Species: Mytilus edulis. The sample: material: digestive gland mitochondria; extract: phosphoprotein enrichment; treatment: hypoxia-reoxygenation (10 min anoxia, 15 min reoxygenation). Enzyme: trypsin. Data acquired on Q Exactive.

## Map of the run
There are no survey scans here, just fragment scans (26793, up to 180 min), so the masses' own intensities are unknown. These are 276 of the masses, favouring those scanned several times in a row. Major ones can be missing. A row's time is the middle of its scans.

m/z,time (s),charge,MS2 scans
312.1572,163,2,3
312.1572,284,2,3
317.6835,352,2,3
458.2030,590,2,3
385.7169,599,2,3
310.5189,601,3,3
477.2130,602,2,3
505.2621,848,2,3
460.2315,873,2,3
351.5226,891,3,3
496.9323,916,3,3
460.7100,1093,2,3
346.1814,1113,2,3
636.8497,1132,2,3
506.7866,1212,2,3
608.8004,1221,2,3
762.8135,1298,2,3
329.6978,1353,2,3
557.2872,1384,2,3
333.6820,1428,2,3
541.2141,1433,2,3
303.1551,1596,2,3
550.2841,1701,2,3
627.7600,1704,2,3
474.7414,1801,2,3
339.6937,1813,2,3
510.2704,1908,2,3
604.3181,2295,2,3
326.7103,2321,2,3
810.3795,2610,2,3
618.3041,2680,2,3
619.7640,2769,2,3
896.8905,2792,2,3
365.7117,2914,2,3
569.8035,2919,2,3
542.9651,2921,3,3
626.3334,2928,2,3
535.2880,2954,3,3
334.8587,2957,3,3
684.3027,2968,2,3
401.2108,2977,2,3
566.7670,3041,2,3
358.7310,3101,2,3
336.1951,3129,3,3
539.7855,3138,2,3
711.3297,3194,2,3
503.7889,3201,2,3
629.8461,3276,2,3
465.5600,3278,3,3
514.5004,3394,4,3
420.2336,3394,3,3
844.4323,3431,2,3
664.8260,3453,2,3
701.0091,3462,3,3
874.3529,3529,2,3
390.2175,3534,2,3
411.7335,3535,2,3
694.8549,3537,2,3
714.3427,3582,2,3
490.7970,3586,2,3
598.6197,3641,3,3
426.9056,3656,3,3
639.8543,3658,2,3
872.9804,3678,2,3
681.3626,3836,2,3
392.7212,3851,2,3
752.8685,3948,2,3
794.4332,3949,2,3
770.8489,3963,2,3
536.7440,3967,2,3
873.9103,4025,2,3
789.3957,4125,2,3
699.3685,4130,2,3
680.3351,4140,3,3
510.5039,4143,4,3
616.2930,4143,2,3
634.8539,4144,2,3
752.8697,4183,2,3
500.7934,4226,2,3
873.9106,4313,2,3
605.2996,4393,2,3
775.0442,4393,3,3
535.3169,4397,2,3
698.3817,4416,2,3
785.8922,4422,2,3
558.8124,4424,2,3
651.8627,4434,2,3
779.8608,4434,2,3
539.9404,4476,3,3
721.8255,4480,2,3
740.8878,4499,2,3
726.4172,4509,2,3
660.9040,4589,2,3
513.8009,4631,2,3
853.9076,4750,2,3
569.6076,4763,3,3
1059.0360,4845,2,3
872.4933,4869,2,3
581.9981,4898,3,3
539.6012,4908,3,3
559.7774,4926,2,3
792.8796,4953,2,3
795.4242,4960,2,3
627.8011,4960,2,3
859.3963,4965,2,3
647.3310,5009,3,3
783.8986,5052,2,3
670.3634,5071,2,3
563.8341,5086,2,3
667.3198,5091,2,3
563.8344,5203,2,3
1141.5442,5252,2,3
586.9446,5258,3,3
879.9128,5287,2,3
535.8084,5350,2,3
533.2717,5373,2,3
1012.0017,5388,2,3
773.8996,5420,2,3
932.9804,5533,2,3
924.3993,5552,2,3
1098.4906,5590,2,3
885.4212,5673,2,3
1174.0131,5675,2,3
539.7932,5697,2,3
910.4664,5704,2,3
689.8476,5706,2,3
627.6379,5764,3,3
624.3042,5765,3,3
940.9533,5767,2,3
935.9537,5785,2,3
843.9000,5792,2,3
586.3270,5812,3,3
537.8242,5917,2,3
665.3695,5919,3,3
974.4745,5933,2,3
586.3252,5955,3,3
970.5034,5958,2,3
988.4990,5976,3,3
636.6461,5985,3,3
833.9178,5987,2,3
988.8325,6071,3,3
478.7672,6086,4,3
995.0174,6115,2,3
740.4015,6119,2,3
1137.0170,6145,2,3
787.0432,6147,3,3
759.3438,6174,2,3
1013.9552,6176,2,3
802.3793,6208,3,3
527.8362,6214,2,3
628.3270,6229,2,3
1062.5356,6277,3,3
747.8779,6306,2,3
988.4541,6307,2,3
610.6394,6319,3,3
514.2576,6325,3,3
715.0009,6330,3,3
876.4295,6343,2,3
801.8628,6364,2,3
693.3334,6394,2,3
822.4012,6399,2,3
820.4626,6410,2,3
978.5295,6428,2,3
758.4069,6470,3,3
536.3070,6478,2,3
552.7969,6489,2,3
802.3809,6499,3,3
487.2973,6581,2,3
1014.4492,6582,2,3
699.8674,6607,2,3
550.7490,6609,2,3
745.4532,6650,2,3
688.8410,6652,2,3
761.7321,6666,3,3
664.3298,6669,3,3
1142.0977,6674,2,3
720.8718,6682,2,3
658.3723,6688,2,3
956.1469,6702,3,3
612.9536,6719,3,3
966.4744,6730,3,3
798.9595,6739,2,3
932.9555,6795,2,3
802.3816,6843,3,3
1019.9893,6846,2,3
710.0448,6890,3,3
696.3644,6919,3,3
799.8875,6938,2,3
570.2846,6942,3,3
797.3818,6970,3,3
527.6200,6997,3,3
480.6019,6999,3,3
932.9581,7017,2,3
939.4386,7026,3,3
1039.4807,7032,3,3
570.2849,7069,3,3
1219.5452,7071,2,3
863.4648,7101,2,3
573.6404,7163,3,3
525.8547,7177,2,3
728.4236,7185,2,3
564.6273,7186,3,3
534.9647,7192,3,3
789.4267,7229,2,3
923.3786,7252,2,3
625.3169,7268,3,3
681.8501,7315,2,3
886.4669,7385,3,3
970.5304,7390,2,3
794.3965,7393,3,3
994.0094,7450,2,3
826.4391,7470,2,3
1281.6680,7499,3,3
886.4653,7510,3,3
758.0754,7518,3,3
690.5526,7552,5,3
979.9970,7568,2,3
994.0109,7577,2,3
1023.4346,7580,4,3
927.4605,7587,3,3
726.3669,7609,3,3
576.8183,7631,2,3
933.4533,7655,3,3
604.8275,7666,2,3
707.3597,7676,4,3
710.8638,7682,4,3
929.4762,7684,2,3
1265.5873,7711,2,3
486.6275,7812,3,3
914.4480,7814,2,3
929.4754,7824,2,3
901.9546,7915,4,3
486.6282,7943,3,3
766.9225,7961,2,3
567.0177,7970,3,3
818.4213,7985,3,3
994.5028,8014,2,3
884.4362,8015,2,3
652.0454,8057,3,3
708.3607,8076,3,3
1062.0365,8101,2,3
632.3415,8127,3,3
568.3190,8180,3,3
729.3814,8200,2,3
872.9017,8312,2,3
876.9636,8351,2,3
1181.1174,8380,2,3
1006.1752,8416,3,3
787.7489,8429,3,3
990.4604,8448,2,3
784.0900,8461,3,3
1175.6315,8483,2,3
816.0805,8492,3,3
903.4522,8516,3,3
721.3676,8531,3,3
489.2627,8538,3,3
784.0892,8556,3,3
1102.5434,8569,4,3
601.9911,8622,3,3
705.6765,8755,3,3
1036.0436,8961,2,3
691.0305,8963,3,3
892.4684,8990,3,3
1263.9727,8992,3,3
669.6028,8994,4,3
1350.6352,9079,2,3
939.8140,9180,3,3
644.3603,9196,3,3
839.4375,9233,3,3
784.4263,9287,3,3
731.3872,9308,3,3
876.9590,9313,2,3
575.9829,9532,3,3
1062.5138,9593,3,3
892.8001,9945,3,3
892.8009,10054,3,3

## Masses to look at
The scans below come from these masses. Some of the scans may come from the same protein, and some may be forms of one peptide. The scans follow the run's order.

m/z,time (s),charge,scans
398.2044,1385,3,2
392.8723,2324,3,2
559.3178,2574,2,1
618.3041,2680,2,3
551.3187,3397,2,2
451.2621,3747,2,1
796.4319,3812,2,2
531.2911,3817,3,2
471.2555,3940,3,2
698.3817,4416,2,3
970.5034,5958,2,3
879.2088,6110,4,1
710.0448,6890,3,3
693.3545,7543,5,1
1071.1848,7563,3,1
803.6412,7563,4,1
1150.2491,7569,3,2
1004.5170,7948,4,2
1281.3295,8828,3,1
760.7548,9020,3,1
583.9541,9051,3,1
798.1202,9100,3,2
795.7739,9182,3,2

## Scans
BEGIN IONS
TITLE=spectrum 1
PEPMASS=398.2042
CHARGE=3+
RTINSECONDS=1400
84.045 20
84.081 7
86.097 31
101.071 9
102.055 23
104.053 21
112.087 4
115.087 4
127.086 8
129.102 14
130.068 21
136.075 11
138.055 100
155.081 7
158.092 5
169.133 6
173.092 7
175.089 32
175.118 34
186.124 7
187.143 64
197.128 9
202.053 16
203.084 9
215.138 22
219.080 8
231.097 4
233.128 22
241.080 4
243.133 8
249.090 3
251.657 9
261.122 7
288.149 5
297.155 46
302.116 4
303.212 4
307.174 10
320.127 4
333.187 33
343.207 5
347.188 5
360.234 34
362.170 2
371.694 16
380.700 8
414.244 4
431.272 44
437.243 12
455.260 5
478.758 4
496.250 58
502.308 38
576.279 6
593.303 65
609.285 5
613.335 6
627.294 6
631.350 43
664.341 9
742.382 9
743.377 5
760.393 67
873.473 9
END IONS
First choice: AM[+15.9949]TLEEAAGKR
Probability: 0.99
Labelled peaks: {"imm. E-H2O": 84.05, "imm. K-NH3": 84.08, "imm. L/I": 86.10, "imm. E": 102.06, "imm. M": 104.05, "imm. R-NH3": 112.09, "b2-CH4SO": 155.08, "y1-NH3": 158.09, "y1": 175.12, "b2": 219.08, "y5++": 251.66, "b3-H2O": 302.12, "y2": 303.21, "y6-H2O++": 307.17, "b3": 320.13, "y3-NH3": 343.21, "y3": 360.23, "y7-H2O++": 371.69, "y7++": 380.70, "y4-NH3": 414.24, "y4": 431.27, "y8++": 437.24, "y9-H2O++": 478.76, "y5": 502.31, "y6-H2O": 613.34, "b6-CH4SO": 627.29, "y6": 631.35, "y7-H2O": 742.38, "y7": 760.39, "y8": 873.47}

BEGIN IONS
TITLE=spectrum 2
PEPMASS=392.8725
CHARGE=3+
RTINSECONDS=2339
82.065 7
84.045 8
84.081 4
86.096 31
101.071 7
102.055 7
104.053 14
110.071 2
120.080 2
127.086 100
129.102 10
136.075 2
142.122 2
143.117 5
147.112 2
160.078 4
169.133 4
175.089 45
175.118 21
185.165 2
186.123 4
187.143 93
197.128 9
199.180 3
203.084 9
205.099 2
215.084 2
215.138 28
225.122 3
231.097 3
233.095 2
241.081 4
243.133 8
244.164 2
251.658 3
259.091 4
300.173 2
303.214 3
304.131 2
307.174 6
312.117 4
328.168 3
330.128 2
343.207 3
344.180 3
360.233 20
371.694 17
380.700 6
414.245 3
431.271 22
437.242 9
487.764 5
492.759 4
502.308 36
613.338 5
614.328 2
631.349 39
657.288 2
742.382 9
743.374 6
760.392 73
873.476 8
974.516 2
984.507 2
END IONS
Against scan 1, this peptide measures about 16.00 Da lighter. Recurring here: that scan's y4, y5, y5++, y6, y7, y7++, y8 and y8++. Moved by the same mass: scan 1's b2 to 203.08, b3 to 304.13.
First choice: AMTLEEAAGKR
Probability: 0.99
Labelled peaks: {"imm. E-H2O": 84.05, "imm. K-NH3": 84.08, "imm. L/I": 86.10, "imm. E": 102.06, "imm. M": 104.05, "a2": 175.09, "y1": 175.12, "int GK": 186.12, "int TL-CO": 187.14, "int TL-H2O": 197.13, "b2": 203.08, "int MT-CO": 205.10, "int MT-H2O": 215.08, "int TL": 215.14, "int LE-H2O": 225.12, "int EE-CO": 231.10, "int MT": 233.10, "int EE-H2O": 241.08, "int LE": 243.13, "y5++": 251.66, "int EE": 259.09, "y2": 303.21, "b3": 304.13, "y6-H2O++": 307.17, "int EEA-H2O": 312.12, "int EEA": 330.13, "y3-NH3": 343.21, "int TLE": 344.18, "y3": 360.23, "y7-H2O++": 371.69, "y7++": 380.70, "y4-NH3": 414.25, "y4": 431.27, "y8++": 437.24, "y9++": 487.76, "y5": 502.31, "y6-H2O": 613.34, "y6-NH3": 614.33, "y6": 631.35, "b6-H2O": 657.29, "y7-H2O": 742.38, "y7": 760.39, "y8": 873.48, "y9": 974.52}

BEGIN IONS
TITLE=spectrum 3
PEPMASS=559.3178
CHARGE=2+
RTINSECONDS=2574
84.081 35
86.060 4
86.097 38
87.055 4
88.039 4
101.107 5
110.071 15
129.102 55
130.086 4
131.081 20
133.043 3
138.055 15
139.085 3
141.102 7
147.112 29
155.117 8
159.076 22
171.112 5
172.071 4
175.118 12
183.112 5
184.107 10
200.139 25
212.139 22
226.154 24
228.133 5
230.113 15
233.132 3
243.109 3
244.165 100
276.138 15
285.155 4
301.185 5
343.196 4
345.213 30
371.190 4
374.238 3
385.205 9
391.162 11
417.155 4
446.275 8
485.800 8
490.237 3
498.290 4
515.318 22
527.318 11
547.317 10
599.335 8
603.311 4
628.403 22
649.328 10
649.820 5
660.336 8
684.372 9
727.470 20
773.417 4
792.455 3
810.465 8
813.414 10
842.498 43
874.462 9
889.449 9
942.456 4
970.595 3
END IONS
First choice: M[+15.9949]KDVLGITPK
Probability: 0.99
Labelled peaks: {"imm. K-NH3": 84.08, "imm. L/I": 86.10, "imm. D": 88.04, "imm. K": 101.11, "y1-H2O": 129.10, "y1-NH3": 130.09, "y1": 147.11, "int LG": 171.11, "b2-CH4SO": 212.14, "y2-H2O": 226.15, "y2": 244.17, "b2": 276.14, "int KDV": 343.20, "y3": 345.21, "int DVLG": 385.21, "b3": 391.16, "y9++": 485.80, "b4": 490.24, "y5-NH3": 498.29, "y5": 515.32, "precursor-CH4SO++": 527.32, "b5": 603.31, "y6": 628.40, "b6": 660.34, "y7": 727.47, "b7": 773.42, "b8-CH4SO": 810.47, "y8": 842.50, "b8": 874.46, "y9": 970.60}
Likely also present: SAAM[+15.9949]LGNAEEHTALSR, 3+, precursor 558.60. Ions: b2 159.08, y1 175.12, b3 230.11, y4 446.28, y5 547.32, y7 813.41, y8 942.46

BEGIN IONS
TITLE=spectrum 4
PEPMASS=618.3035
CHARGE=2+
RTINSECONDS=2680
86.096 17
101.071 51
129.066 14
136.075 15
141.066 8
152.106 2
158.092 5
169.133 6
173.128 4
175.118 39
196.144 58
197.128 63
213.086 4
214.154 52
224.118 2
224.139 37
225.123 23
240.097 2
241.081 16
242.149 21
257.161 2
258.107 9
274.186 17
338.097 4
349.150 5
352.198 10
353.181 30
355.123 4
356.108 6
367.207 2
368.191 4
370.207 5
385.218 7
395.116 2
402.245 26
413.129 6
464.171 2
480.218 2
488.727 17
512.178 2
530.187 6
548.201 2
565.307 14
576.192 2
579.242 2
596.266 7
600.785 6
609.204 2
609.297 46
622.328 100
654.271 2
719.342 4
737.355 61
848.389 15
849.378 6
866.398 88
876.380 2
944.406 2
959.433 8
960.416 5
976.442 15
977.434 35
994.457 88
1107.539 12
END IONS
First choice: QLQEDGYQVR
Probability: 0.99
Labelled peaks: {"imm. L/I": 86.10, "a1": 101.07, "imm. Y": 136.08, "y1-NH3": 158.09, "y1": 175.12, "a2": 214.15, "b2-H2O": 224.14, "b2-NH3": 225.12, "int QE-H2O": 240.10, "b2": 242.15, "y2-NH3": 257.16, "int QE": 258.11, "y2": 274.19, "int GYQ": 349.15, "b3-H2O": 352.20, "b3-NH3": 353.18, "b3": 370.21, "y3-NH3": 385.22, "y3": 402.25, "y8-H2O++": 488.73, "y4": 565.31, "b5-H2O": 596.27, "precursor-H2O++": 609.30, "y5": 622.33, "b6-NH3": 654.27, "y6-H2O": 719.34, "y6": 737.36, "y7-H2O": 848.39, "y7-NH3": 849.38, "y7": 866.40, "b8-H2O": 944.41, "y8-H2O": 976.44, "y8-NH3": 977.43, "y8": 994.46, "y9": 1107.54}

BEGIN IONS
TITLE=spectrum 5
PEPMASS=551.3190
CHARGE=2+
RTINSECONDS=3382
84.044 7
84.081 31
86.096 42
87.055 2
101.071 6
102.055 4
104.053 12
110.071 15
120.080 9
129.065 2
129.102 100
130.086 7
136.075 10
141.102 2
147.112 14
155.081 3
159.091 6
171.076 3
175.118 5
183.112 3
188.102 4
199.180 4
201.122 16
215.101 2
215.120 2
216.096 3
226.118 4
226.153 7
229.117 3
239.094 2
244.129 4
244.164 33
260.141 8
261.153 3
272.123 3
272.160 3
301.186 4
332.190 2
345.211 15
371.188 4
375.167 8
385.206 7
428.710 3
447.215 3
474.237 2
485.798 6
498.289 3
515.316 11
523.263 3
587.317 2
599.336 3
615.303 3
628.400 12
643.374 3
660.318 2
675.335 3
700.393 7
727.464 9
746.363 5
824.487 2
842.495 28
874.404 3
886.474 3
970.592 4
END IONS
Against scan 3, this peptide measures about 16.00 Da lighter. The peaks in common include scan 3's y2, y3, y5, y6, y7, y8, y9 and y9++. Moved by the same mass: that scan's b2 to 260.14, b3 to 375.17, b4 to 474.24, b5 to 587.32.
First choice: MKDVLGITPK
Probability: 0.99
Labelled peaks: {"imm. K-NH3": 84.08, "imm. L/I": 86.10, "imm. M": 104.05, "y1-H2O": 129.10, "y1-NH3": 130.09, "y1": 147.11, "int DV": 215.10, "y2-H2O": 226.15, "int KD": 244.13, "y2": 244.16, "b2": 260.14, "int GIT": 272.16, "y3": 345.21, "b3": 375.17, "int DVLG": 385.21, "b4": 474.24, "y9++": 485.80, "y5-NH3": 498.29, "y5": 515.32, "b5": 587.32, "y6": 628.40, "y7": 727.46, "y8-H2O": 824.49, "y8": 842.50, "y9": 970.59}

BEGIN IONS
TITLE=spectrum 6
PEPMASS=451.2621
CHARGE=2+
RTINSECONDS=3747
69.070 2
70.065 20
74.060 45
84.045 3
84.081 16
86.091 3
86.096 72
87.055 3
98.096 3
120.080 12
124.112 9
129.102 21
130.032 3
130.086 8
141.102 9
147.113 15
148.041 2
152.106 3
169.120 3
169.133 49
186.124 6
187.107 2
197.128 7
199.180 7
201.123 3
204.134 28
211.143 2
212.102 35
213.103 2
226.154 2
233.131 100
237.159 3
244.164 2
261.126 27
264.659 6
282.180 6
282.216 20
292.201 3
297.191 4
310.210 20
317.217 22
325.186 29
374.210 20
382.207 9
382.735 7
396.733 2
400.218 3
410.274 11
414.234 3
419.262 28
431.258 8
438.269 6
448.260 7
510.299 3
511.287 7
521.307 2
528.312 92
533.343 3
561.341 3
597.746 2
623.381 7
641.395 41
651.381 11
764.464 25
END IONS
First choice: M[+15.9949]ILPNIGK
Probability: 0.99
Labelled peaks: {"imm. P": 70.07, "imm. K-NH3": 84.08, "imm. L/I": 86.10, "imm. N": 87.06, "y1-H2O": 129.10, "y1-NH3": 130.09, "y1": 147.11, "y2-H2O": 186.12, "y2-NH3": 187.11, "b2-CH4SO": 197.13, "y2": 204.13, "int LP": 211.14, "int PN": 212.10, "int PN 13C": 213.10, "a2": 233.13, "b2": 261.13, "y5++": 264.66, "b3-CH4SO": 310.21, "y3": 317.22, "int LPN": 325.19, "b3": 374.21, "int PNIG": 382.21, "y4-NH3": 414.23, "precursor-CH4SO++": 419.26, "y4": 431.26, "int ILPN": 438.27, "y5-NH3": 511.29, "b5-CH4SO": 521.31, "y5": 528.31, "y6": 641.40}

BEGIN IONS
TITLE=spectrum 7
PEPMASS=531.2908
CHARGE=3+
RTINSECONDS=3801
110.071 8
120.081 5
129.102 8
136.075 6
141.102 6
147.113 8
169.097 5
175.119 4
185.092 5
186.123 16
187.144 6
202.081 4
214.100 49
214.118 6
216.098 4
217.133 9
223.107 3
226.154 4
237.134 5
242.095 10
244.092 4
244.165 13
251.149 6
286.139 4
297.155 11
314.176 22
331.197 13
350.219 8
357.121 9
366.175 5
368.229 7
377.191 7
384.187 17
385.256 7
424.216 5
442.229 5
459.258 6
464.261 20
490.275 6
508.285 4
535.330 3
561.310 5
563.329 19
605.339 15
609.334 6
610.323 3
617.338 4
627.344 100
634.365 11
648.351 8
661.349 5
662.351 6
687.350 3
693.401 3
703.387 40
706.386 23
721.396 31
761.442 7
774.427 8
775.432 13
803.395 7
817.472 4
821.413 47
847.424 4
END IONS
First choice: NVIHVASPFPAQSPK
Probability: 0.99
Labelled peaks: {"imm. H": 110.07, "imm. F": 120.08, "y1-H2O": 129.10, "int PA-CO": 141.10, "y1": 147.11, "int PA": 169.10, "int SP": 185.09, "a2": 186.12, "b2": 214.12, "int QS": 216.10, "y2-H2O": 226.15, "int HV": 237.13, "y2": 244.17, "int IH": 251.15, "int PAQ": 297.16, "y6++": 314.18, "y3": 331.20, "int VIH": 350.22, "int PAQS": 384.19, "y4-NH3": 442.23, "y4": 459.26, "b4": 464.26, "a5": 535.33, "b5": 563.33, "y6-H2O": 609.33, "y6-NH3": 610.32, "b6-NH3": 617.34, "y6": 627.34, "b6": 634.37, "a7": 693.40, "b7-H2O": 703.39, "b7": 721.40}

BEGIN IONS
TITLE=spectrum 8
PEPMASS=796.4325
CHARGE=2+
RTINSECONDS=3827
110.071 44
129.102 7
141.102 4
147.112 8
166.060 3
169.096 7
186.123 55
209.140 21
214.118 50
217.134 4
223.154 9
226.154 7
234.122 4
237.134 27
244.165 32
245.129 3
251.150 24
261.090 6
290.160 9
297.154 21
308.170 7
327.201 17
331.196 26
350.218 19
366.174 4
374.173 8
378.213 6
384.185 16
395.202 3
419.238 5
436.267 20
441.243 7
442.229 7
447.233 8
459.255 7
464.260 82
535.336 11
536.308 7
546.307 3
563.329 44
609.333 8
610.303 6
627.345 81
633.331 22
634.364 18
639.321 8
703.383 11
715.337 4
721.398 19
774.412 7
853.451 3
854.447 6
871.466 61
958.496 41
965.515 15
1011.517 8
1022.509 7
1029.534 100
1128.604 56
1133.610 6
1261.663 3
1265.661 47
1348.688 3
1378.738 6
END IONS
Same neutral mass as scan 7, at another charge and at about the same time. Recurring here: scan 7's b5, b6, b7, y1, y2, y3, y4 and y6.
First choice: NVIHVASPFPAQSPK
Probability: 0.99
Labelled peaks: {"imm. H": 110.07, "y1-H2O": 129.10, "int PA-CO": 141.10, "y1": 147.11, "int PA": 169.10, "a2": 186.12, "int HV-CO": 209.14, "b2": 214.12, "int PF-CO": 217.13, "int IH-CO": 223.15, "y2-H2O": 226.15, "int HV": 237.13, "y2": 244.17, "int PF": 245.13, "int IH": 251.15, "int PAQ": 297.15, "int HVA": 308.17, "b3": 327.20, "y3": 331.20, "int VIH": 350.22, "int PAQS": 384.19, "int HVAS": 395.20, "a4": 436.27, "y4-H2O": 441.24, "y4-NH3": 442.23, "b4-NH3": 447.23, "y4": 459.26, "b4": 464.26, "a5": 535.34, "b5-NH3": 546.31, "b5": 563.33, "y6-H2O": 609.33, "y6": 627.35, "y12++": 633.33, "b6": 634.36, "b7-H2O": 703.38, "b7": 721.40, "y7": 774.41, "y8-H2O": 853.45, "y8": 871.47, "y9": 958.50, "b9": 965.52, "y10-H2O": 1011.52, "y10": 1029.53, "y11": 1128.60, "b11": 1133.61, "b12": 1261.66, "y12": 1265.66, "b13": 1348.69, "y13": 1378.74}

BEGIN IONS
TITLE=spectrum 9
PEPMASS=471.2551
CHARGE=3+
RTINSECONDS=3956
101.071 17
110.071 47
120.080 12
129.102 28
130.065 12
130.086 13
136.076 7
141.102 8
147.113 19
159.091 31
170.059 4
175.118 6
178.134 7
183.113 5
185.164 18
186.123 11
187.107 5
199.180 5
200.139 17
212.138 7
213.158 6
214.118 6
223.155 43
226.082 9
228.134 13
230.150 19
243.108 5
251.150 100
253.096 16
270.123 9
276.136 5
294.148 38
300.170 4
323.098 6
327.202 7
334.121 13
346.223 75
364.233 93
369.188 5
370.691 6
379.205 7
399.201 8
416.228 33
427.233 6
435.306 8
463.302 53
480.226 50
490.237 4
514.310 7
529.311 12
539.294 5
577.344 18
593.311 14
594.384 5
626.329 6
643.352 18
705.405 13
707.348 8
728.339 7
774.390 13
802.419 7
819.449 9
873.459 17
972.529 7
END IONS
First choice: HLIVNQNIWM[+15.9949]K
Probability: 0.99
Labelled peaks: {"imm. Q": 101.07, "imm. H": 110.07, "y1-H2O": 129.10, "y1-NH3": 130.09, "y1": 147.11, "imm. W": 159.09, "int IV-CO": 185.16, "int VN-CO": 186.12, "int NI-CO": 200.14, "int IV": 213.16, "int VN": 214.12, "a2": 223.16, "int NI": 228.13, "y2-CH4SO": 230.15, "int NQ": 243.11, "b2": 251.15, "y2-H2O": 276.14, "y2": 294.15, "int IW": 300.17, "int IVN": 327.20, "int WM[+15.9949]": 334.12, "b3-H2O": 346.22, "b3": 364.23, "y3-CH4SO": 416.23, "a4": 435.31, "b4": 463.30, "y3": 480.23, "y4-CH4SO": 529.31, "b5": 577.34, "y4": 593.31, "y5-CH4SO": 643.35, "b6": 705.41, "y5": 707.35, "b7-NH3": 802.42, "b7": 819.45}

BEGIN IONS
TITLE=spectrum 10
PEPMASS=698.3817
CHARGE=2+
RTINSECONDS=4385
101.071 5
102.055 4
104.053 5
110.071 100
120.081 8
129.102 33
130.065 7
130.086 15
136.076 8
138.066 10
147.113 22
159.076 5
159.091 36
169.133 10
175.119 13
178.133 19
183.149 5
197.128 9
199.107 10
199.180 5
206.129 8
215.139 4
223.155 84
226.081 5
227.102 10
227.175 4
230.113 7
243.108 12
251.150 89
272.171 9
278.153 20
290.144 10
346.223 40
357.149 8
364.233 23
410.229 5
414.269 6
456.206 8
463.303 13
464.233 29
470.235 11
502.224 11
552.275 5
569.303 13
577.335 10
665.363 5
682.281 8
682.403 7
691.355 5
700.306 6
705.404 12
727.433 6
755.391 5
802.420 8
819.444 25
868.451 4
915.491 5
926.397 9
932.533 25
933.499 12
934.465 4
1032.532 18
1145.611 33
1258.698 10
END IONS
Against scan 9, this peptide measures about 15.99 Da lighter. Shared peaks include that scan's b2, b3, b4, b6, b7 and y1. Shifted by that mass: scan 9's y2 to 278.15, y3 to 464.23, y5 to 691.36.
First choice: HLIVNQNIWMK
Probability: 0.99
Labelled peaks: {"imm. Q": 101.07, "imm. M": 104.05, "imm. H": 110.07, "y1-H2O": 129.10, "y1-NH3": 130.09, "y1": 147.11, "imm. W": 159.09, "int LI-CO": 199.18, "a2": 223.16, "int LI": 227.18, "int NQ": 243.11, "b2": 251.15, "y2": 278.15, "b3-H2O": 346.22, "int NQN": 357.15, "b3": 364.23, "b7++": 410.23, "b4": 463.30, "y3": 464.23, "int NQNI": 470.24, "y5": 691.36, "b6": 705.40, "b7-NH3": 802.42, "b7": 819.44, "b8": 932.53, "y8": 1032.53, "y9": 1145.61, "y10": 1258.70}

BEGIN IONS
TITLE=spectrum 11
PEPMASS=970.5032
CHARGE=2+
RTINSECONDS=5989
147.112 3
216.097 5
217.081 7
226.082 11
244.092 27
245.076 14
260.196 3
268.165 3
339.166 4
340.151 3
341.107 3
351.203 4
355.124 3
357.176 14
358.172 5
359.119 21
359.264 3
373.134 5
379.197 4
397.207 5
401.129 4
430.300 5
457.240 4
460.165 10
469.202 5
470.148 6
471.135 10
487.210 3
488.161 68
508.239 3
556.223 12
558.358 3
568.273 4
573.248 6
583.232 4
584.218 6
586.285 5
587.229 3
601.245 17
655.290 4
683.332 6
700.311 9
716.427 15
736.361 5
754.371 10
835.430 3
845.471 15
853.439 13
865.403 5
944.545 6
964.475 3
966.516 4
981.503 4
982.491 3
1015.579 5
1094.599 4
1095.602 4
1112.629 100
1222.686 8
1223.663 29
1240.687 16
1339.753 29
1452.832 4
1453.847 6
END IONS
First choice: DENEIVQPAVEGTQAVLK
Probability: 0.99
Labelled peaks: {"y1": 147.11, "int EN-CO": 216.10, "a2": 217.08, "int EN-H2O": 226.08, "int EN": 244.09, "b2": 245.08, "y2": 260.20, "int PAV": 268.17, "int NEI-H2O": 339.17, "b3-H2O": 341.11, "int ENE-H2O": 355.12, "int NEI": 357.18, "int GTQA": 358.17, "b3": 359.12, "y3": 359.26, "int ENE": 373.13, "int PAVE": 397.21, "y4": 430.30, "a4": 460.17, "b4-H2O": 470.15, "b4-NH3": 471.14, "b4": 488.16, "y5": 558.36, "a5": 573.25, "b5-H2O": 583.23, "b5-NH3": 584.22, "b5": 601.25, "b6": 700.31, "y7": 716.43, "y8": 845.47, "y9": 944.55, "y10": 1015.58, "y11-NH3": 1095.60, "y11": 1112.63, "y12-H2O": 1222.69, "y12-NH3": 1223.66, "y12": 1240.69, "y13": 1339.75, "y14": 1452.83, "y14 13C": 1453.85}

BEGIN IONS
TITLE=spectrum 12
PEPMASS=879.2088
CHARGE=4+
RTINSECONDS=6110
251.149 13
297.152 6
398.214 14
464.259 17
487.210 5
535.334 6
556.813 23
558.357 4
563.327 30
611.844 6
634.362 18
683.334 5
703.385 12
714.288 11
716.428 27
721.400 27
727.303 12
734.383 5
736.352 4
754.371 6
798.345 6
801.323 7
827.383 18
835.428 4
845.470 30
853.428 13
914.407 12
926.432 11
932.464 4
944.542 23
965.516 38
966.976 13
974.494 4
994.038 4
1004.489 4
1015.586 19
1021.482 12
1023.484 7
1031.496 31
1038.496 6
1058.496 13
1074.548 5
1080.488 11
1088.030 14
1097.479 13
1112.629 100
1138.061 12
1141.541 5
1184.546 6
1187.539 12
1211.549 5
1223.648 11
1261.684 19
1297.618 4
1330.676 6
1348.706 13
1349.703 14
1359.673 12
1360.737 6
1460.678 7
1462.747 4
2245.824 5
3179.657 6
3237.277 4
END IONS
Against scan 11, the neutral mass is about 1573.81 Da heavier. The peaks in common include that scan's y5, y7, y8, y9, y10 and y11.
First choice: NVIHVASPFPAQSPKDEN[+0.9840]EIVQPAVEGTQAVLK
Probability: 0.90
Labelled peaks: {"int IH": 251.15, "int PAQ": 297.15, "b4": 464.26, "a5": 535.33, "y11++": 556.81, "y5": 558.36, "b5": 563.33, "y12-H2O++": 611.84, "b6": 634.36, "b7-H2O": 703.39, "int PKDEN[+0.9840]E": 714.29, "y7": 716.43, "b7": 721.40, "y8": 845.47, "y9": 944.54, "b9": 965.52, "b18++": 966.98, "y10": 1015.59, "b19++": 1031.50, "y20-H2O++": 1074.55, "b20++": 1088.03, "y11": 1112.63, "y12-NH3": 1223.65, "b12": 1261.68, "b13-H2O": 1330.68, "b13": 1348.71, "b13 13C": 1349.70}

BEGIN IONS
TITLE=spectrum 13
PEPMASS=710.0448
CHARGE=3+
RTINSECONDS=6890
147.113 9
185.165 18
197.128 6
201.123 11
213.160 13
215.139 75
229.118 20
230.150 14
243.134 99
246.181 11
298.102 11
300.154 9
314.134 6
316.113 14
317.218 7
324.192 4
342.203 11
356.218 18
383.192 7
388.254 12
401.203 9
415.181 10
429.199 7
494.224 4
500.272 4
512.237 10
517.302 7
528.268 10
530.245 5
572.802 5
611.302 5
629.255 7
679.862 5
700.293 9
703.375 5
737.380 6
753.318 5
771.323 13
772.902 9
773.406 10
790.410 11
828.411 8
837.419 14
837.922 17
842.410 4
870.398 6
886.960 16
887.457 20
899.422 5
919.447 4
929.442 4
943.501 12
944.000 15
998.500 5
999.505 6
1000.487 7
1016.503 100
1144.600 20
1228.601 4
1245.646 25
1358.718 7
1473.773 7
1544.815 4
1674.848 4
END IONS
First choice: LEIVEADLTKPESWEAAVK
Probability: 0.99
Labelled peaks: {"y1": 147.11, "int IV-CO": 185.17, "int VE-CO": 201.12, "int IV": 213.16, "a2": 215.14, "int VE": 229.12, "int TK": 230.15, "b2": 243.13, "y2": 246.18, "int EAD-H2O": 298.10, "int VEA": 300.15, "int PES": 314.13, "int EAD": 316.11, "y3": 317.22, "int EIV-H2O": 324.19, "int EIV": 342.20, "b3": 356.22, "y4": 388.25, "int ADLT": 401.20, "int VEAD": 415.18, "int EADL": 429.20, "y5-NH3": 500.27, "y5": 517.30, "y10++": 572.80, "int PESWE": 629.26, "y12++": 679.86, "int PESWEA": 700.29, "y6": 703.38, "y13++": 737.38, "y14++": 772.90, "y14++ 13C": 773.41, "y7": 790.41, "y15-H2O++": 828.41, "y15++": 837.42, "y15++ 13C": 837.92, "y16++": 886.96, "y16++ 13C": 887.46, "y8": 919.45, "y17++": 943.50, "y17++ 13C": 944.00, "y9-H2O": 998.50, "y18-NH3++": 999.51, "y9": 1016.50, "y10": 1144.60, "y11": 1245.65, "y12": 1358.72, "y13": 1473.77}

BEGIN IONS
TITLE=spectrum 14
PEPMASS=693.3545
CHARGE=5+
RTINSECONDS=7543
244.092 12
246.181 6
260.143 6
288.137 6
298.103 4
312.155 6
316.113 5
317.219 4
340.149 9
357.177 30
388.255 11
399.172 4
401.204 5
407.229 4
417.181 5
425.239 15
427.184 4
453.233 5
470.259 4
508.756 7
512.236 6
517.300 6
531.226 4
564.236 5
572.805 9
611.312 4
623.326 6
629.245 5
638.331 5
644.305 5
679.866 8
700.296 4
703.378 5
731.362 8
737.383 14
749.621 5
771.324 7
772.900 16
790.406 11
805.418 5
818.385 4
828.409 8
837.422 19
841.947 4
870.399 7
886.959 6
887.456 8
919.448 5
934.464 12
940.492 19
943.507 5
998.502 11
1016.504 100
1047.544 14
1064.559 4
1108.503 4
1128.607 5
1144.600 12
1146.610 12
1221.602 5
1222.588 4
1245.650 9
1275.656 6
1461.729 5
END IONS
Against scan 13, the neutral mass is about 1334.62 Da heavier. Shared peaks include that scan's y10++, y11, y12++, y13++, y14++, y15++, y16++ and y17++.
First choice: LNELC[+71.0371]PEAEHKLEIVEADLTKPESWEAAVK
Probability: 0.75
Labelled peaks: {"int NE": 244.09, "y2": 246.18, "int LC[+71.0371]-CO": 260.14, "int LC[+71.0371]": 288.14, "int EAD-H2O": 298.10, "int EAD": 316.11, "y3": 317.22, "b3-NH3": 340.15, "b3": 357.18, "y4": 388.26, "int ELC[+71.0371]-H2O": 399.17, "int ADLT": 401.20, "int ELC[+71.0371]": 417.18, "int PEAE": 427.18, "b4-NH3": 453.23, "b4": 470.26, "y9++": 508.76, "y5": 517.30, "int NELC[+71.0371]": 531.23, "y10++": 572.81, "y11++": 623.33, "b5": 644.31, "y12++": 679.87, "int PESWEA": 700.30, "y6": 703.38, "y13++": 737.38, "y14++": 772.90, "y7": 790.41, "y15-H2O++": 828.41, "y15++": 837.42, "b7": 870.40, "y16++": 886.96, "y16++ 13C": 887.46, "y8": 919.45, "y25+++": 940.49, "y17++": 943.51, "y26+++": 998.50, "y9": 1016.50, "y19++": 1064.56, "y20++": 1128.61, "y10": 1144.60, "y11": 1245.65}

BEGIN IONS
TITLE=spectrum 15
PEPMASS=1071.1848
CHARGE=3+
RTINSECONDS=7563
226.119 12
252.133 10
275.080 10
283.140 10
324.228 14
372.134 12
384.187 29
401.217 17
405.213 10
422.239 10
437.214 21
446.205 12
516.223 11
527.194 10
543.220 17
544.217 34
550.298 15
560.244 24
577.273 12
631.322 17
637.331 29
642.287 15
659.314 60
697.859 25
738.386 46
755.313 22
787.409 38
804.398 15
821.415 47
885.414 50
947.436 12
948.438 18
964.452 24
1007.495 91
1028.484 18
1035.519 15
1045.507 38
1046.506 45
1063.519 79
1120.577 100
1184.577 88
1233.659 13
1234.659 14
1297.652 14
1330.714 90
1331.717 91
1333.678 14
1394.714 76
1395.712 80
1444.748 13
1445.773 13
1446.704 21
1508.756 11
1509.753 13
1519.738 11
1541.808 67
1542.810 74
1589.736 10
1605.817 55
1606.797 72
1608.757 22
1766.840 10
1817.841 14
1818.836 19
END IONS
First choice: EFKPQGYNVPTANC[+57.0215]PNPILWM[+15.9949]TSLFDR
Probability: 0.99
Labelled peaks: {"int PQG": 283.14, "int PIL": 324.23, "int NC[+57.0215]P": 372.13, "int PTAN": 384.19, "b3": 405.21, "int PNPI": 422.24, "y3": 437.21, "int PQGY": 446.21, "int PTANC[+57.0215]": 544.22, "y4": 550.30, "int PQGYN": 560.24, "y5": 637.33, "int PQGYNV": 659.31, "y11++": 697.86, "y6": 738.39, "y7-CH4SO": 821.42, "y7": 885.41, "b8-NH3": 947.44, "b8": 964.45, "y8-CH4SO": 1007.50, "a9": 1035.52, "b9-H2O": 1045.51, "b9-NH3": 1046.51, "b9": 1063.52, "y9-CH4SO": 1120.58, "y9": 1184.58, "y10-CH4SO": 1233.66, "y10-CH4SO 13C": 1234.66, "y10": 1297.65, "y11-CH4SO": 1330.71, "y11-CH4SO 13C": 1331.72, "y11": 1394.71, "y11 13C": 1395.71, "b13": 1446.70, "y12": 1508.76, "y12 13C": 1509.75, "y13-CH4SO": 1541.81, "y13-CH4SO 13C": 1542.81, "y13": 1605.82, "b16": 1817.84, "b16 13C": 1818.84}

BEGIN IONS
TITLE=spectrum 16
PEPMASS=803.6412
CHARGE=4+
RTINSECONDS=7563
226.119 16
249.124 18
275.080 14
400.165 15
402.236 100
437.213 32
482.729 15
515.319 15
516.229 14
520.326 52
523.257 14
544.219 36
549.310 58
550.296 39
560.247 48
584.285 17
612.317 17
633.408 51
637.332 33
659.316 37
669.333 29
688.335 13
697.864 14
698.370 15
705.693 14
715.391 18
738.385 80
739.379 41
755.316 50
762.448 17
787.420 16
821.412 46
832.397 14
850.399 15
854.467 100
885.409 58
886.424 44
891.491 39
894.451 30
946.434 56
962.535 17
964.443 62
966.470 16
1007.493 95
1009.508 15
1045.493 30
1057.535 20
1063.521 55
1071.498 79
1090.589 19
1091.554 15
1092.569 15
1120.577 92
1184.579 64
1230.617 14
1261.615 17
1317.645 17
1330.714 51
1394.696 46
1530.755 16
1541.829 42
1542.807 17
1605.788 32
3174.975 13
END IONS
Same neutral mass as scan 15, at another charge and at about the same time. The peaks in common include scan 15's y4, y5, y6, y7, y9, y11, y11++ and y13.
First choice: EFKPQGYNVPTANC[+57.0215]PNPILWM[+15.9949]TSLFDR
Probability: 0.99
Labelled peaks: {"a2": 249.12, "y3": 437.21, "b8++": 482.73, "b9-H2O++": 523.26, "int PTANC[+57.0215]": 544.22, "y4": 550.30, "int PQGYN": 560.25, "y9-NH3++": 584.29, "b5-H2O": 612.32, "y5": 637.33, "int PQGYNV": 659.32, "b6-H2O": 669.33, "y11++": 697.86, "y11++ 13C": 698.37, "y6": 738.39, "y7-CH4SO": 821.41, "b7-H2O": 832.40, "b7": 850.40, "y7": 885.41, "b8-H2O": 946.43, "b8": 964.44, "y8-CH4SO": 1007.49, "b9-H2O": 1045.49, "b9": 1063.52, "y8": 1071.50, "y9-CH4SO": 1120.58, "y9": 1184.58, "b11": 1261.62, "y11-CH4SO": 1330.71, "y11": 1394.70, "y13": 1605.79}

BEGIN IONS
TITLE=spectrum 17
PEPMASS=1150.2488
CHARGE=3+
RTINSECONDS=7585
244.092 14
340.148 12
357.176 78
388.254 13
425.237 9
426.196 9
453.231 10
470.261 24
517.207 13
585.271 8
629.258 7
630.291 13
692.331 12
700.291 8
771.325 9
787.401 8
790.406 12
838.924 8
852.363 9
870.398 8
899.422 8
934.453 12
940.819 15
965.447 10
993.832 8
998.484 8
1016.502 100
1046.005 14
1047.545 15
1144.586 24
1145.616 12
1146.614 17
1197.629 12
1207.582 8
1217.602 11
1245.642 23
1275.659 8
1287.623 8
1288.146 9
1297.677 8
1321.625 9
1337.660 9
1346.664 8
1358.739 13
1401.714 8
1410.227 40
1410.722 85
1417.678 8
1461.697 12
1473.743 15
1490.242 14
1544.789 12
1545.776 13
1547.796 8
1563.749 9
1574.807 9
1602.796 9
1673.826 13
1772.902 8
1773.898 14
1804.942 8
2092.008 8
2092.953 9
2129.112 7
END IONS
Compared with scan 13, the neutral mass is about 1320.61 Da heavier. Recurring here: that scan's y4, y7, y9, y10, y11, y12 and y13. Shifted by that mass: scan 13's b2 to 1563.75 (b13 here).
First choice: LNELC[+57.0215]PEAEHKLEIVEADLTKPESWEAAVK
Probability: 0.99
Labelled peaks: {"int NE": 244.09, "b3-NH3": 340.15, "b3": 357.18, "y4": 388.25, "b4-NH3": 453.23, "b4": 470.26, "int NELC[+57.0215]": 517.21, "int PESWE": 629.26, "b5": 630.29, "int PEAEHK": 692.33, "int PESWEA": 700.29, "y7": 790.41, "b14++": 838.92, "y9-H2O": 998.48, "y9": 1016.50, "b18++": 1046.01, "y10": 1144.59, "y11": 1245.64, "b11": 1321.63, "y12": 1358.74, "y25-NH3++": 1401.71, "y25++": 1410.23, "y25++ 13C": 1410.72, "b12-NH3": 1417.68, "y13": 1473.74, "y26++": 1490.24, "y14": 1544.79, "b13": 1563.75, "y28-NH3++": 1602.80, "y15": 1673.83, "y16": 1772.90, "y16 13C": 1773.90}

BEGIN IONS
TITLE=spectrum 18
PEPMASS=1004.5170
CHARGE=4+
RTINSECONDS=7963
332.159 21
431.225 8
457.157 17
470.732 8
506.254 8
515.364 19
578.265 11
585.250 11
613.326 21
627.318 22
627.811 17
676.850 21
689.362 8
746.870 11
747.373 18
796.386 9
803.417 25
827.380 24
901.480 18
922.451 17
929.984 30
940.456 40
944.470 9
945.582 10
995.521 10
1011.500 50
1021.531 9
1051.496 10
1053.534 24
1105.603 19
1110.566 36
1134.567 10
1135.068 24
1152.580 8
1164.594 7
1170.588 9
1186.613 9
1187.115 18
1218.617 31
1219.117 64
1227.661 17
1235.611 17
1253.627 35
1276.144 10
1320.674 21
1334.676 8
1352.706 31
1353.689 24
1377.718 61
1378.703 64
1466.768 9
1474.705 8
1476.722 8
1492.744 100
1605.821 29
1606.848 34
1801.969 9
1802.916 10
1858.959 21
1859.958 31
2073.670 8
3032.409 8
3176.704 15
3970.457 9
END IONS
First choice: ELPDEDKIELAVINPAYVM[+15.9949]GPVIN[+0.9840]GSQC[+57.0215]TSLEIVKR
Probability: 0.90
Labelled peaks: {"int PAY": 332.16, "int PDED": 457.16, "b8++": 470.73, "y4": 515.36, "int PAYVM[+15.9949]": 578.27, "int PDEDK": 585.25, "b11++": 627.32, "b12++": 676.85, "y12++": 689.36, "y13++": 746.87, "y13++ 13C": 747.37, "y14++": 803.42, "b7": 827.38, "y16++": 901.48, "b8-H2O": 922.45, "y17++": 929.98, "b8": 940.46, "y8": 945.58, "b9-H2O": 1051.50, "y9": 1105.60, "y20++": 1134.57, "y20++ 13C": 1135.07, "b10-H2O": 1164.59, "y22-CH4SO++": 1186.61, "y22-CH4SO++ 13C": 1187.12, "y22++": 1218.62, "y22++ 13C": 1219.12, "b11-H2O": 1235.61, "b11": 1253.63, "y11": 1320.67, "b12-H2O": 1334.68, "b12": 1352.71, "y12": 1377.72, "y13-H2O": 1474.71, "y13": 1492.74, "y14": 1605.82, "y16": 1801.97, "y17": 1858.96, "y17 13C": 1859.96}

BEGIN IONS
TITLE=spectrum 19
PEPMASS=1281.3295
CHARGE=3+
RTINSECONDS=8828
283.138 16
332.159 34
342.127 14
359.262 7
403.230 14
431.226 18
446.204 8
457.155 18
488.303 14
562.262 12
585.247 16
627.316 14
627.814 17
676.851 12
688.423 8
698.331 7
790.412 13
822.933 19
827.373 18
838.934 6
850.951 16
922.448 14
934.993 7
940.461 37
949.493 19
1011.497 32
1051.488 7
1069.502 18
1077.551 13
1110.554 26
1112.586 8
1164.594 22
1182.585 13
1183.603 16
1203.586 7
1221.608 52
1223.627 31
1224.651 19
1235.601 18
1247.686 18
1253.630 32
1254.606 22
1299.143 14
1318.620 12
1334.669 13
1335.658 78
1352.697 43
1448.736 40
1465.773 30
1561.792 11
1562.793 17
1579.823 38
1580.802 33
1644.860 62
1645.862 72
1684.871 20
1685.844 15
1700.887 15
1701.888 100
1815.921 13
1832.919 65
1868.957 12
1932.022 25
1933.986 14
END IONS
Relative to scan 18, the neutral mass is about 173.07 Da lighter. Shared peaks include that scan's b7, b8, b11, b11++, b12 and b12++.
First choice: ELPDEDKIELAVINPAYVMGPVINGSQC[+57.0215]TSLEIVK
Probability: 0.99
Labelled peaks: {"int NPA": 283.14, "int PAY": 332.16, "int PDE": 342.13, "y3": 359.26, "int PAYV": 431.23, "int NPAY": 446.20, "int PDED": 457.16, "y4": 488.30, "int PDEDK": 585.25, "b11++": 627.32, "b11++ 13C": 627.81, "b12++": 676.85, "y6": 688.42, "int PDEDKI": 698.33, "b14++": 790.41, "y15++": 822.93, "b7": 827.37, "b15++": 838.93, "b8-H2O": 922.45, "b8": 940.46, "y8": 949.49, "b9-H2O": 1051.49, "b9": 1069.50, "y9": 1077.55, "y10": 1164.59, "b10": 1182.59, "y11-H2O": 1203.59, "y11": 1221.61, "b11-H2O": 1235.60, "b11": 1253.63, "y12-NH3": 1318.62, "b12-H2O": 1334.67, "y12": 1335.66, "b12": 1352.70, "y13": 1448.74, "b13": 1465.77, "b14-H2O": 1561.79, "b14-NH3": 1562.79, "b14": 1579.82, "y15": 1644.86, "y15 13C": 1645.86, "y16-NH3": 1684.87, "y31-NH3++": 1685.84, "y16": 1701.89, "y17-NH3": 1815.92, "y17": 1832.92, "y18": 1932.02}

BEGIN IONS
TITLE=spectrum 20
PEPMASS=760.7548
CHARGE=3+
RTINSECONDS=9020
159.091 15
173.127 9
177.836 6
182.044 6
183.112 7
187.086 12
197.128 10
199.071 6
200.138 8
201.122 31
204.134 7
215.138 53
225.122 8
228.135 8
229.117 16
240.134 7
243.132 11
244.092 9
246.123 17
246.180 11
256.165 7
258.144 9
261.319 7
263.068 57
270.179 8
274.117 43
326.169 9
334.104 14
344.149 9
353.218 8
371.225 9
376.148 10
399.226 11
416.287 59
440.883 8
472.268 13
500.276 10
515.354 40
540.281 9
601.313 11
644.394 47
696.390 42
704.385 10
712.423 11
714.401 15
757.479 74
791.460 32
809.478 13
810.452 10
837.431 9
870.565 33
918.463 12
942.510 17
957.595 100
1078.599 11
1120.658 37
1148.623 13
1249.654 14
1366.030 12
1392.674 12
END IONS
First choice: EIKETLIDM[+15.9949]AYSLIEVGLVK
Probability: 0.99
Labelled peaks: {"int SL-CO": 173.13, "int SL-H2O": 183.11, "int SL": 201.12, "a2": 215.14, "b2-H2O": 225.12, "int ID": 229.12, "int KE-H2O": 240.13, "b2": 243.13, "y2": 246.18, "int KE": 258.14, "int DM[+15.9949]": 263.07, "int VGL": 270.18, "int DM[+15.9949]A": 334.10, "b3-H2O": 353.22, "b3": 371.23, "int IEVG": 399.23, "y4": 416.29, "b4": 500.28, "y5": 515.35, "b5": 601.31, "y6": 644.39, "b6-H2O": 696.39, "b6": 714.40, "y7": 757.48, "b7-H2O": 809.48, "b7-NH3": 810.45, "y8": 870.57, "b8": 942.51, "y9": 957.60, "y10": 1120.66, "b12-H2O": 1392.67}

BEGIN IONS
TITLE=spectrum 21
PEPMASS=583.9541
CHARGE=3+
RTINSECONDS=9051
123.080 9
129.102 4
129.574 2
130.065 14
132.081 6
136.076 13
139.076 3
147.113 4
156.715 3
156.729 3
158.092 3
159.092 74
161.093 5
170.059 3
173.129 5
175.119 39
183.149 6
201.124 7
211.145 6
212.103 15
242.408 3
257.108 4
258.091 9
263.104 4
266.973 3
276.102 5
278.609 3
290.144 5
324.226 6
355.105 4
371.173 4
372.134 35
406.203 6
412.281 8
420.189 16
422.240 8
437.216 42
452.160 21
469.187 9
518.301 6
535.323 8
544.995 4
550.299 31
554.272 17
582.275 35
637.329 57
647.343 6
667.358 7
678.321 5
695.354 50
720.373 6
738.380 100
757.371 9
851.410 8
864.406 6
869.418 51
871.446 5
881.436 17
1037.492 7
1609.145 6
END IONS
Against scan 15, the neutral mass is about 1461.69 Da lighter. Shared peaks include that scan's y3, y4, y5 and y6.
First choice: C[+57.0215]PNPILWMTSLFDR
Probability: 0.99
Labelled peaks: {"y1-NH3": 158.09, "imm. W": 159.09, "int SL-CO": 173.13, "y1": 175.12, "int PI-CO": 183.15, "int SL": 201.12, "int PI": 211.15, "int PN": 212.10, "b2": 258.09, "int FD": 263.10, "y2": 290.14, "int PIL": 324.23, "b3-NH3": 355.11, "b3": 372.13, "y3-NH3": 420.19, "int PNPI": 422.24, "y3": 437.22, "b4-NH3": 452.16, "b4": 469.19, "int PNPIL": 535.32, "y4": 550.30, "a5": 554.27, "b5": 582.28, "y5": 637.33, "a6": 667.36, "b6": 695.35, "y6-H2O": 720.37, "y6": 738.38, "y7-H2O": 851.41, "b7-NH3": 864.41, "y7": 869.42, "b7": 881.44, "y8-H2O": 1037.49}

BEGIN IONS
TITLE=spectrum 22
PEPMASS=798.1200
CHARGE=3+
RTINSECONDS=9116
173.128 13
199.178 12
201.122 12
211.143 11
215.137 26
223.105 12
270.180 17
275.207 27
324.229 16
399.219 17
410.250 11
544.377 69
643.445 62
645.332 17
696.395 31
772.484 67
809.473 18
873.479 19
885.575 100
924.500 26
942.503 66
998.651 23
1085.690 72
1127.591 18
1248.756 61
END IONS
First choice: EIKETLIDMAYSLIEVGLVKK
Probability: 0.90
Labelled peaks: {"int SL-CO": 173.13, "int SL": 201.12, "a2": 215.14, "int VGL": 270.18, "y2": 275.21, "int IEVG": 399.22, "y5": 544.38, "y6": 643.45, "b11-H2O++": 645.33, "b6-H2O": 696.40, "y7": 772.48, "b7-H2O": 809.47, "y8": 885.58, "b8-H2O": 924.50, "b8": 942.50, "y9": 998.65, "y10": 1085.69, "y11": 1248.76}

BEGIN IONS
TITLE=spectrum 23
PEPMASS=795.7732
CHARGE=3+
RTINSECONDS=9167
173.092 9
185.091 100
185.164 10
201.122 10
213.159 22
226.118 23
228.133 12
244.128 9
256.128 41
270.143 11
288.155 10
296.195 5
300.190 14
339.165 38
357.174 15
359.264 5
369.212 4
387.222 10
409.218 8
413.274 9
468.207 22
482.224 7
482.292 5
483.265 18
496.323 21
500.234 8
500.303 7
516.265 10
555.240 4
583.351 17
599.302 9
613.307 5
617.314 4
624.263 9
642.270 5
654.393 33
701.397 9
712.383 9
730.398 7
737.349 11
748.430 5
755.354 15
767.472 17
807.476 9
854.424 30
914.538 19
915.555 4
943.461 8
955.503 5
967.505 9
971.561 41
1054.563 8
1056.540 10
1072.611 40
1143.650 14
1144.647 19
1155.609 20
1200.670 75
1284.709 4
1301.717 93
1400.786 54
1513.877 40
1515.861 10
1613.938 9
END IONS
First choice: [+42.0106]-AAATESSLVLVTGATGFIASHIVK
Probability: 0.99
Labelled peaks: {"int AT": 173.09, "b2": 185.09, "int LV-CO": 185.16, "int SL": 201.12, "int LV": 213.16, "int AAT-H2O": 226.12, "a3": 228.13, "int AAT": 244.13, "b3": 256.13, "int SSL-H2O": 270.14, "int SSL": 288.16, "int SLV": 300.19, "b4-H2O": 339.17, "b4": 357.17, "y3": 359.26, "int SSLV": 387.22, "int IASH": 409.22, "int SLVL": 413.27, "b5-H2O": 468.21, "y4": 496.32, "b6-H2O": 555.24, "y5": 583.35, "b7-H2O": 642.27, "y6": 654.39, "y15-H2O++": 748.43, "b8-H2O": 755.35, "y7": 767.47, "b9-H2O": 854.42, "y8": 914.54, "b10-H2O": 967.51, "y9": 971.56, "y10": 1072.61, "y11": 1143.65, "y11 13C": 1144.65, "y12": 1200.67, "y13": 1301.72, "y14": 1400.79, "y15": 1513.88}

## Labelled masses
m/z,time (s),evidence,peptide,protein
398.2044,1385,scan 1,AM[+15.9949]TLEEAAGKR,NAD-dependent epimerase/dehydratase domain-containing protein (A0A8S3SEA7)
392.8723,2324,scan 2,AMTLEEAAGKR,NAD-dependent epimerase/dehydratase domain-containing protein (A0A8S3SEA7)
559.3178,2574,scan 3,M[+15.9949]KDVLGITPK,NAD-dependent epimerase/dehydratase domain-containing protein (A0A8S3SEA7)
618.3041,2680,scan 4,QLQEDGYQVR,NAD-dependent epimerase/dehydratase domain-containing protein (A0A8S3SEA7)
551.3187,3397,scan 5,MKDVLGITPK,NAD-dependent epimerase/dehydratase domain-containing protein (A0A8S3SEA7)
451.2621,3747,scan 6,M[+15.9949]ILPNIGK,NAD-dependent epimerase/dehydratase domain-containing protein (A0A8S3SEA7)
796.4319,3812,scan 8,NVIHVASPFPAQSPK,NAD-dependent epimerase/dehydratase domain-containing protein (A0A8S3SEA7)
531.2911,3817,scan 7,NVIHVASPFPAQSPK,NAD-dependent epimerase/dehydratase domain-containing protein (A0A8S3SEA7)
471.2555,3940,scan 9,HLIVNQNIWM[+15.9949]K,NAD-dependent epimerase/dehydratase domain-containing protein (A0A8S3SEA7)
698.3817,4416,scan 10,HLIVNQNIWMK,NAD-dependent epimerase/dehydratase domain-containing protein (A0A8S3SEA7)
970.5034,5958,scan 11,DENEIVQPAVEGTQAVLK,NAD-dependent epimerase/dehydratase domain-containing protein (A0A8S3SEA7)
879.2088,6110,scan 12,NVIHVASPFPAQSPKDEN[+0.9840]EIVQPAVEGTQAVLK,NAD-dependent epimerase/dehydratase domain-containing protein (A0A8S3SEA7)
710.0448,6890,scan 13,LEIVEADLTKPESWEAAVK,NAD-dependent epimerase/dehydratase domain-containing protein (A0A8S3SEA7)
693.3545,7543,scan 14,LNELC[+71.0371]PEAEHKLEIVEADLTKPESWEAAVK (uncertain),"NAD-dependent epimerase/dehydratase domain-containing protein (A0A8S3SEA7), if the peptide is right"
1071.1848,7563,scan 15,EFKPQGYNVPTANC[+57.0215]PNPILWM[+15.9949]TSLFDR,NAD-dependent epimerase/dehydratase domain-containing protein (A0A8S3SEA7)
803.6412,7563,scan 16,EFKPQGYNVPTANC[+57.0215]PNPILWM[+15.9949]TSLFDR,NAD-dependent epimerase/dehydratase domain-containing protein (A0A8S3SEA7)
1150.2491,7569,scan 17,LNELC[+57.0215]PEAEHKLEIVEADLTKPESWEAAVK,NAD-dependent epimerase/dehydratase domain-containing protein (A0A8S3SEA7)
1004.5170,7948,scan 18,ELPDEDKIELAVINPAYVM[+15.9949]GPVIN[+0.9840]GSQC[+57.0215]TSLEIVKR,NAD-dependent epimerase/dehydratase domain-containing protein (A0A8S3SEA7)
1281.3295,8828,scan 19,ELPDEDKIELAVINPAYVMGPVINGSQC[+57.0215]TSLEIVK,NAD-dependent epimerase/dehydratase domain-containing protein (A0A8S3SEA7)
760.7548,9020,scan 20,EIKETLIDM[+15.9949]AYSLIEVGLVK,NAD-dependent epimerase/dehydratase domain-containing protein (A0A8S3SEA7)
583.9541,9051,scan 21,C[+57.0215]PNPILWMTSLFDR,NAD-dependent epimerase/dehydratase domain-containing protein (A0A8S3SEA7)
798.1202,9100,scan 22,EIKETLIDMAYSLIEVGLVKK,NAD-dependent epimerase/dehydratase domain-containing protein (A0A8S3SEA7)
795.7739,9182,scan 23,[+42.0106]-AAATESSLVLVTGATGFIASHIVK,NAD-dependent epimerase/dehydratase domain-containing protein (A0A8S3SEA7)

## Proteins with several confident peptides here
- Scans 1, 2, 3, 4, 5, 6, 7, 8, 9, 10, 11, 12, 13, 15, 16, 17, 18, 19, 20, 21, 22 and 23: 17 peptides of NAD-dependent epimerase/dehydratase domain-containing protein (MEDL_32712, A0A8S3SEA7). These scans cover residues 2-35, 50-79, 83-115, 181-216, 245-266, 275-301, 305-312 and 321-351 of its 450 residues. Scan 14 may belong here too.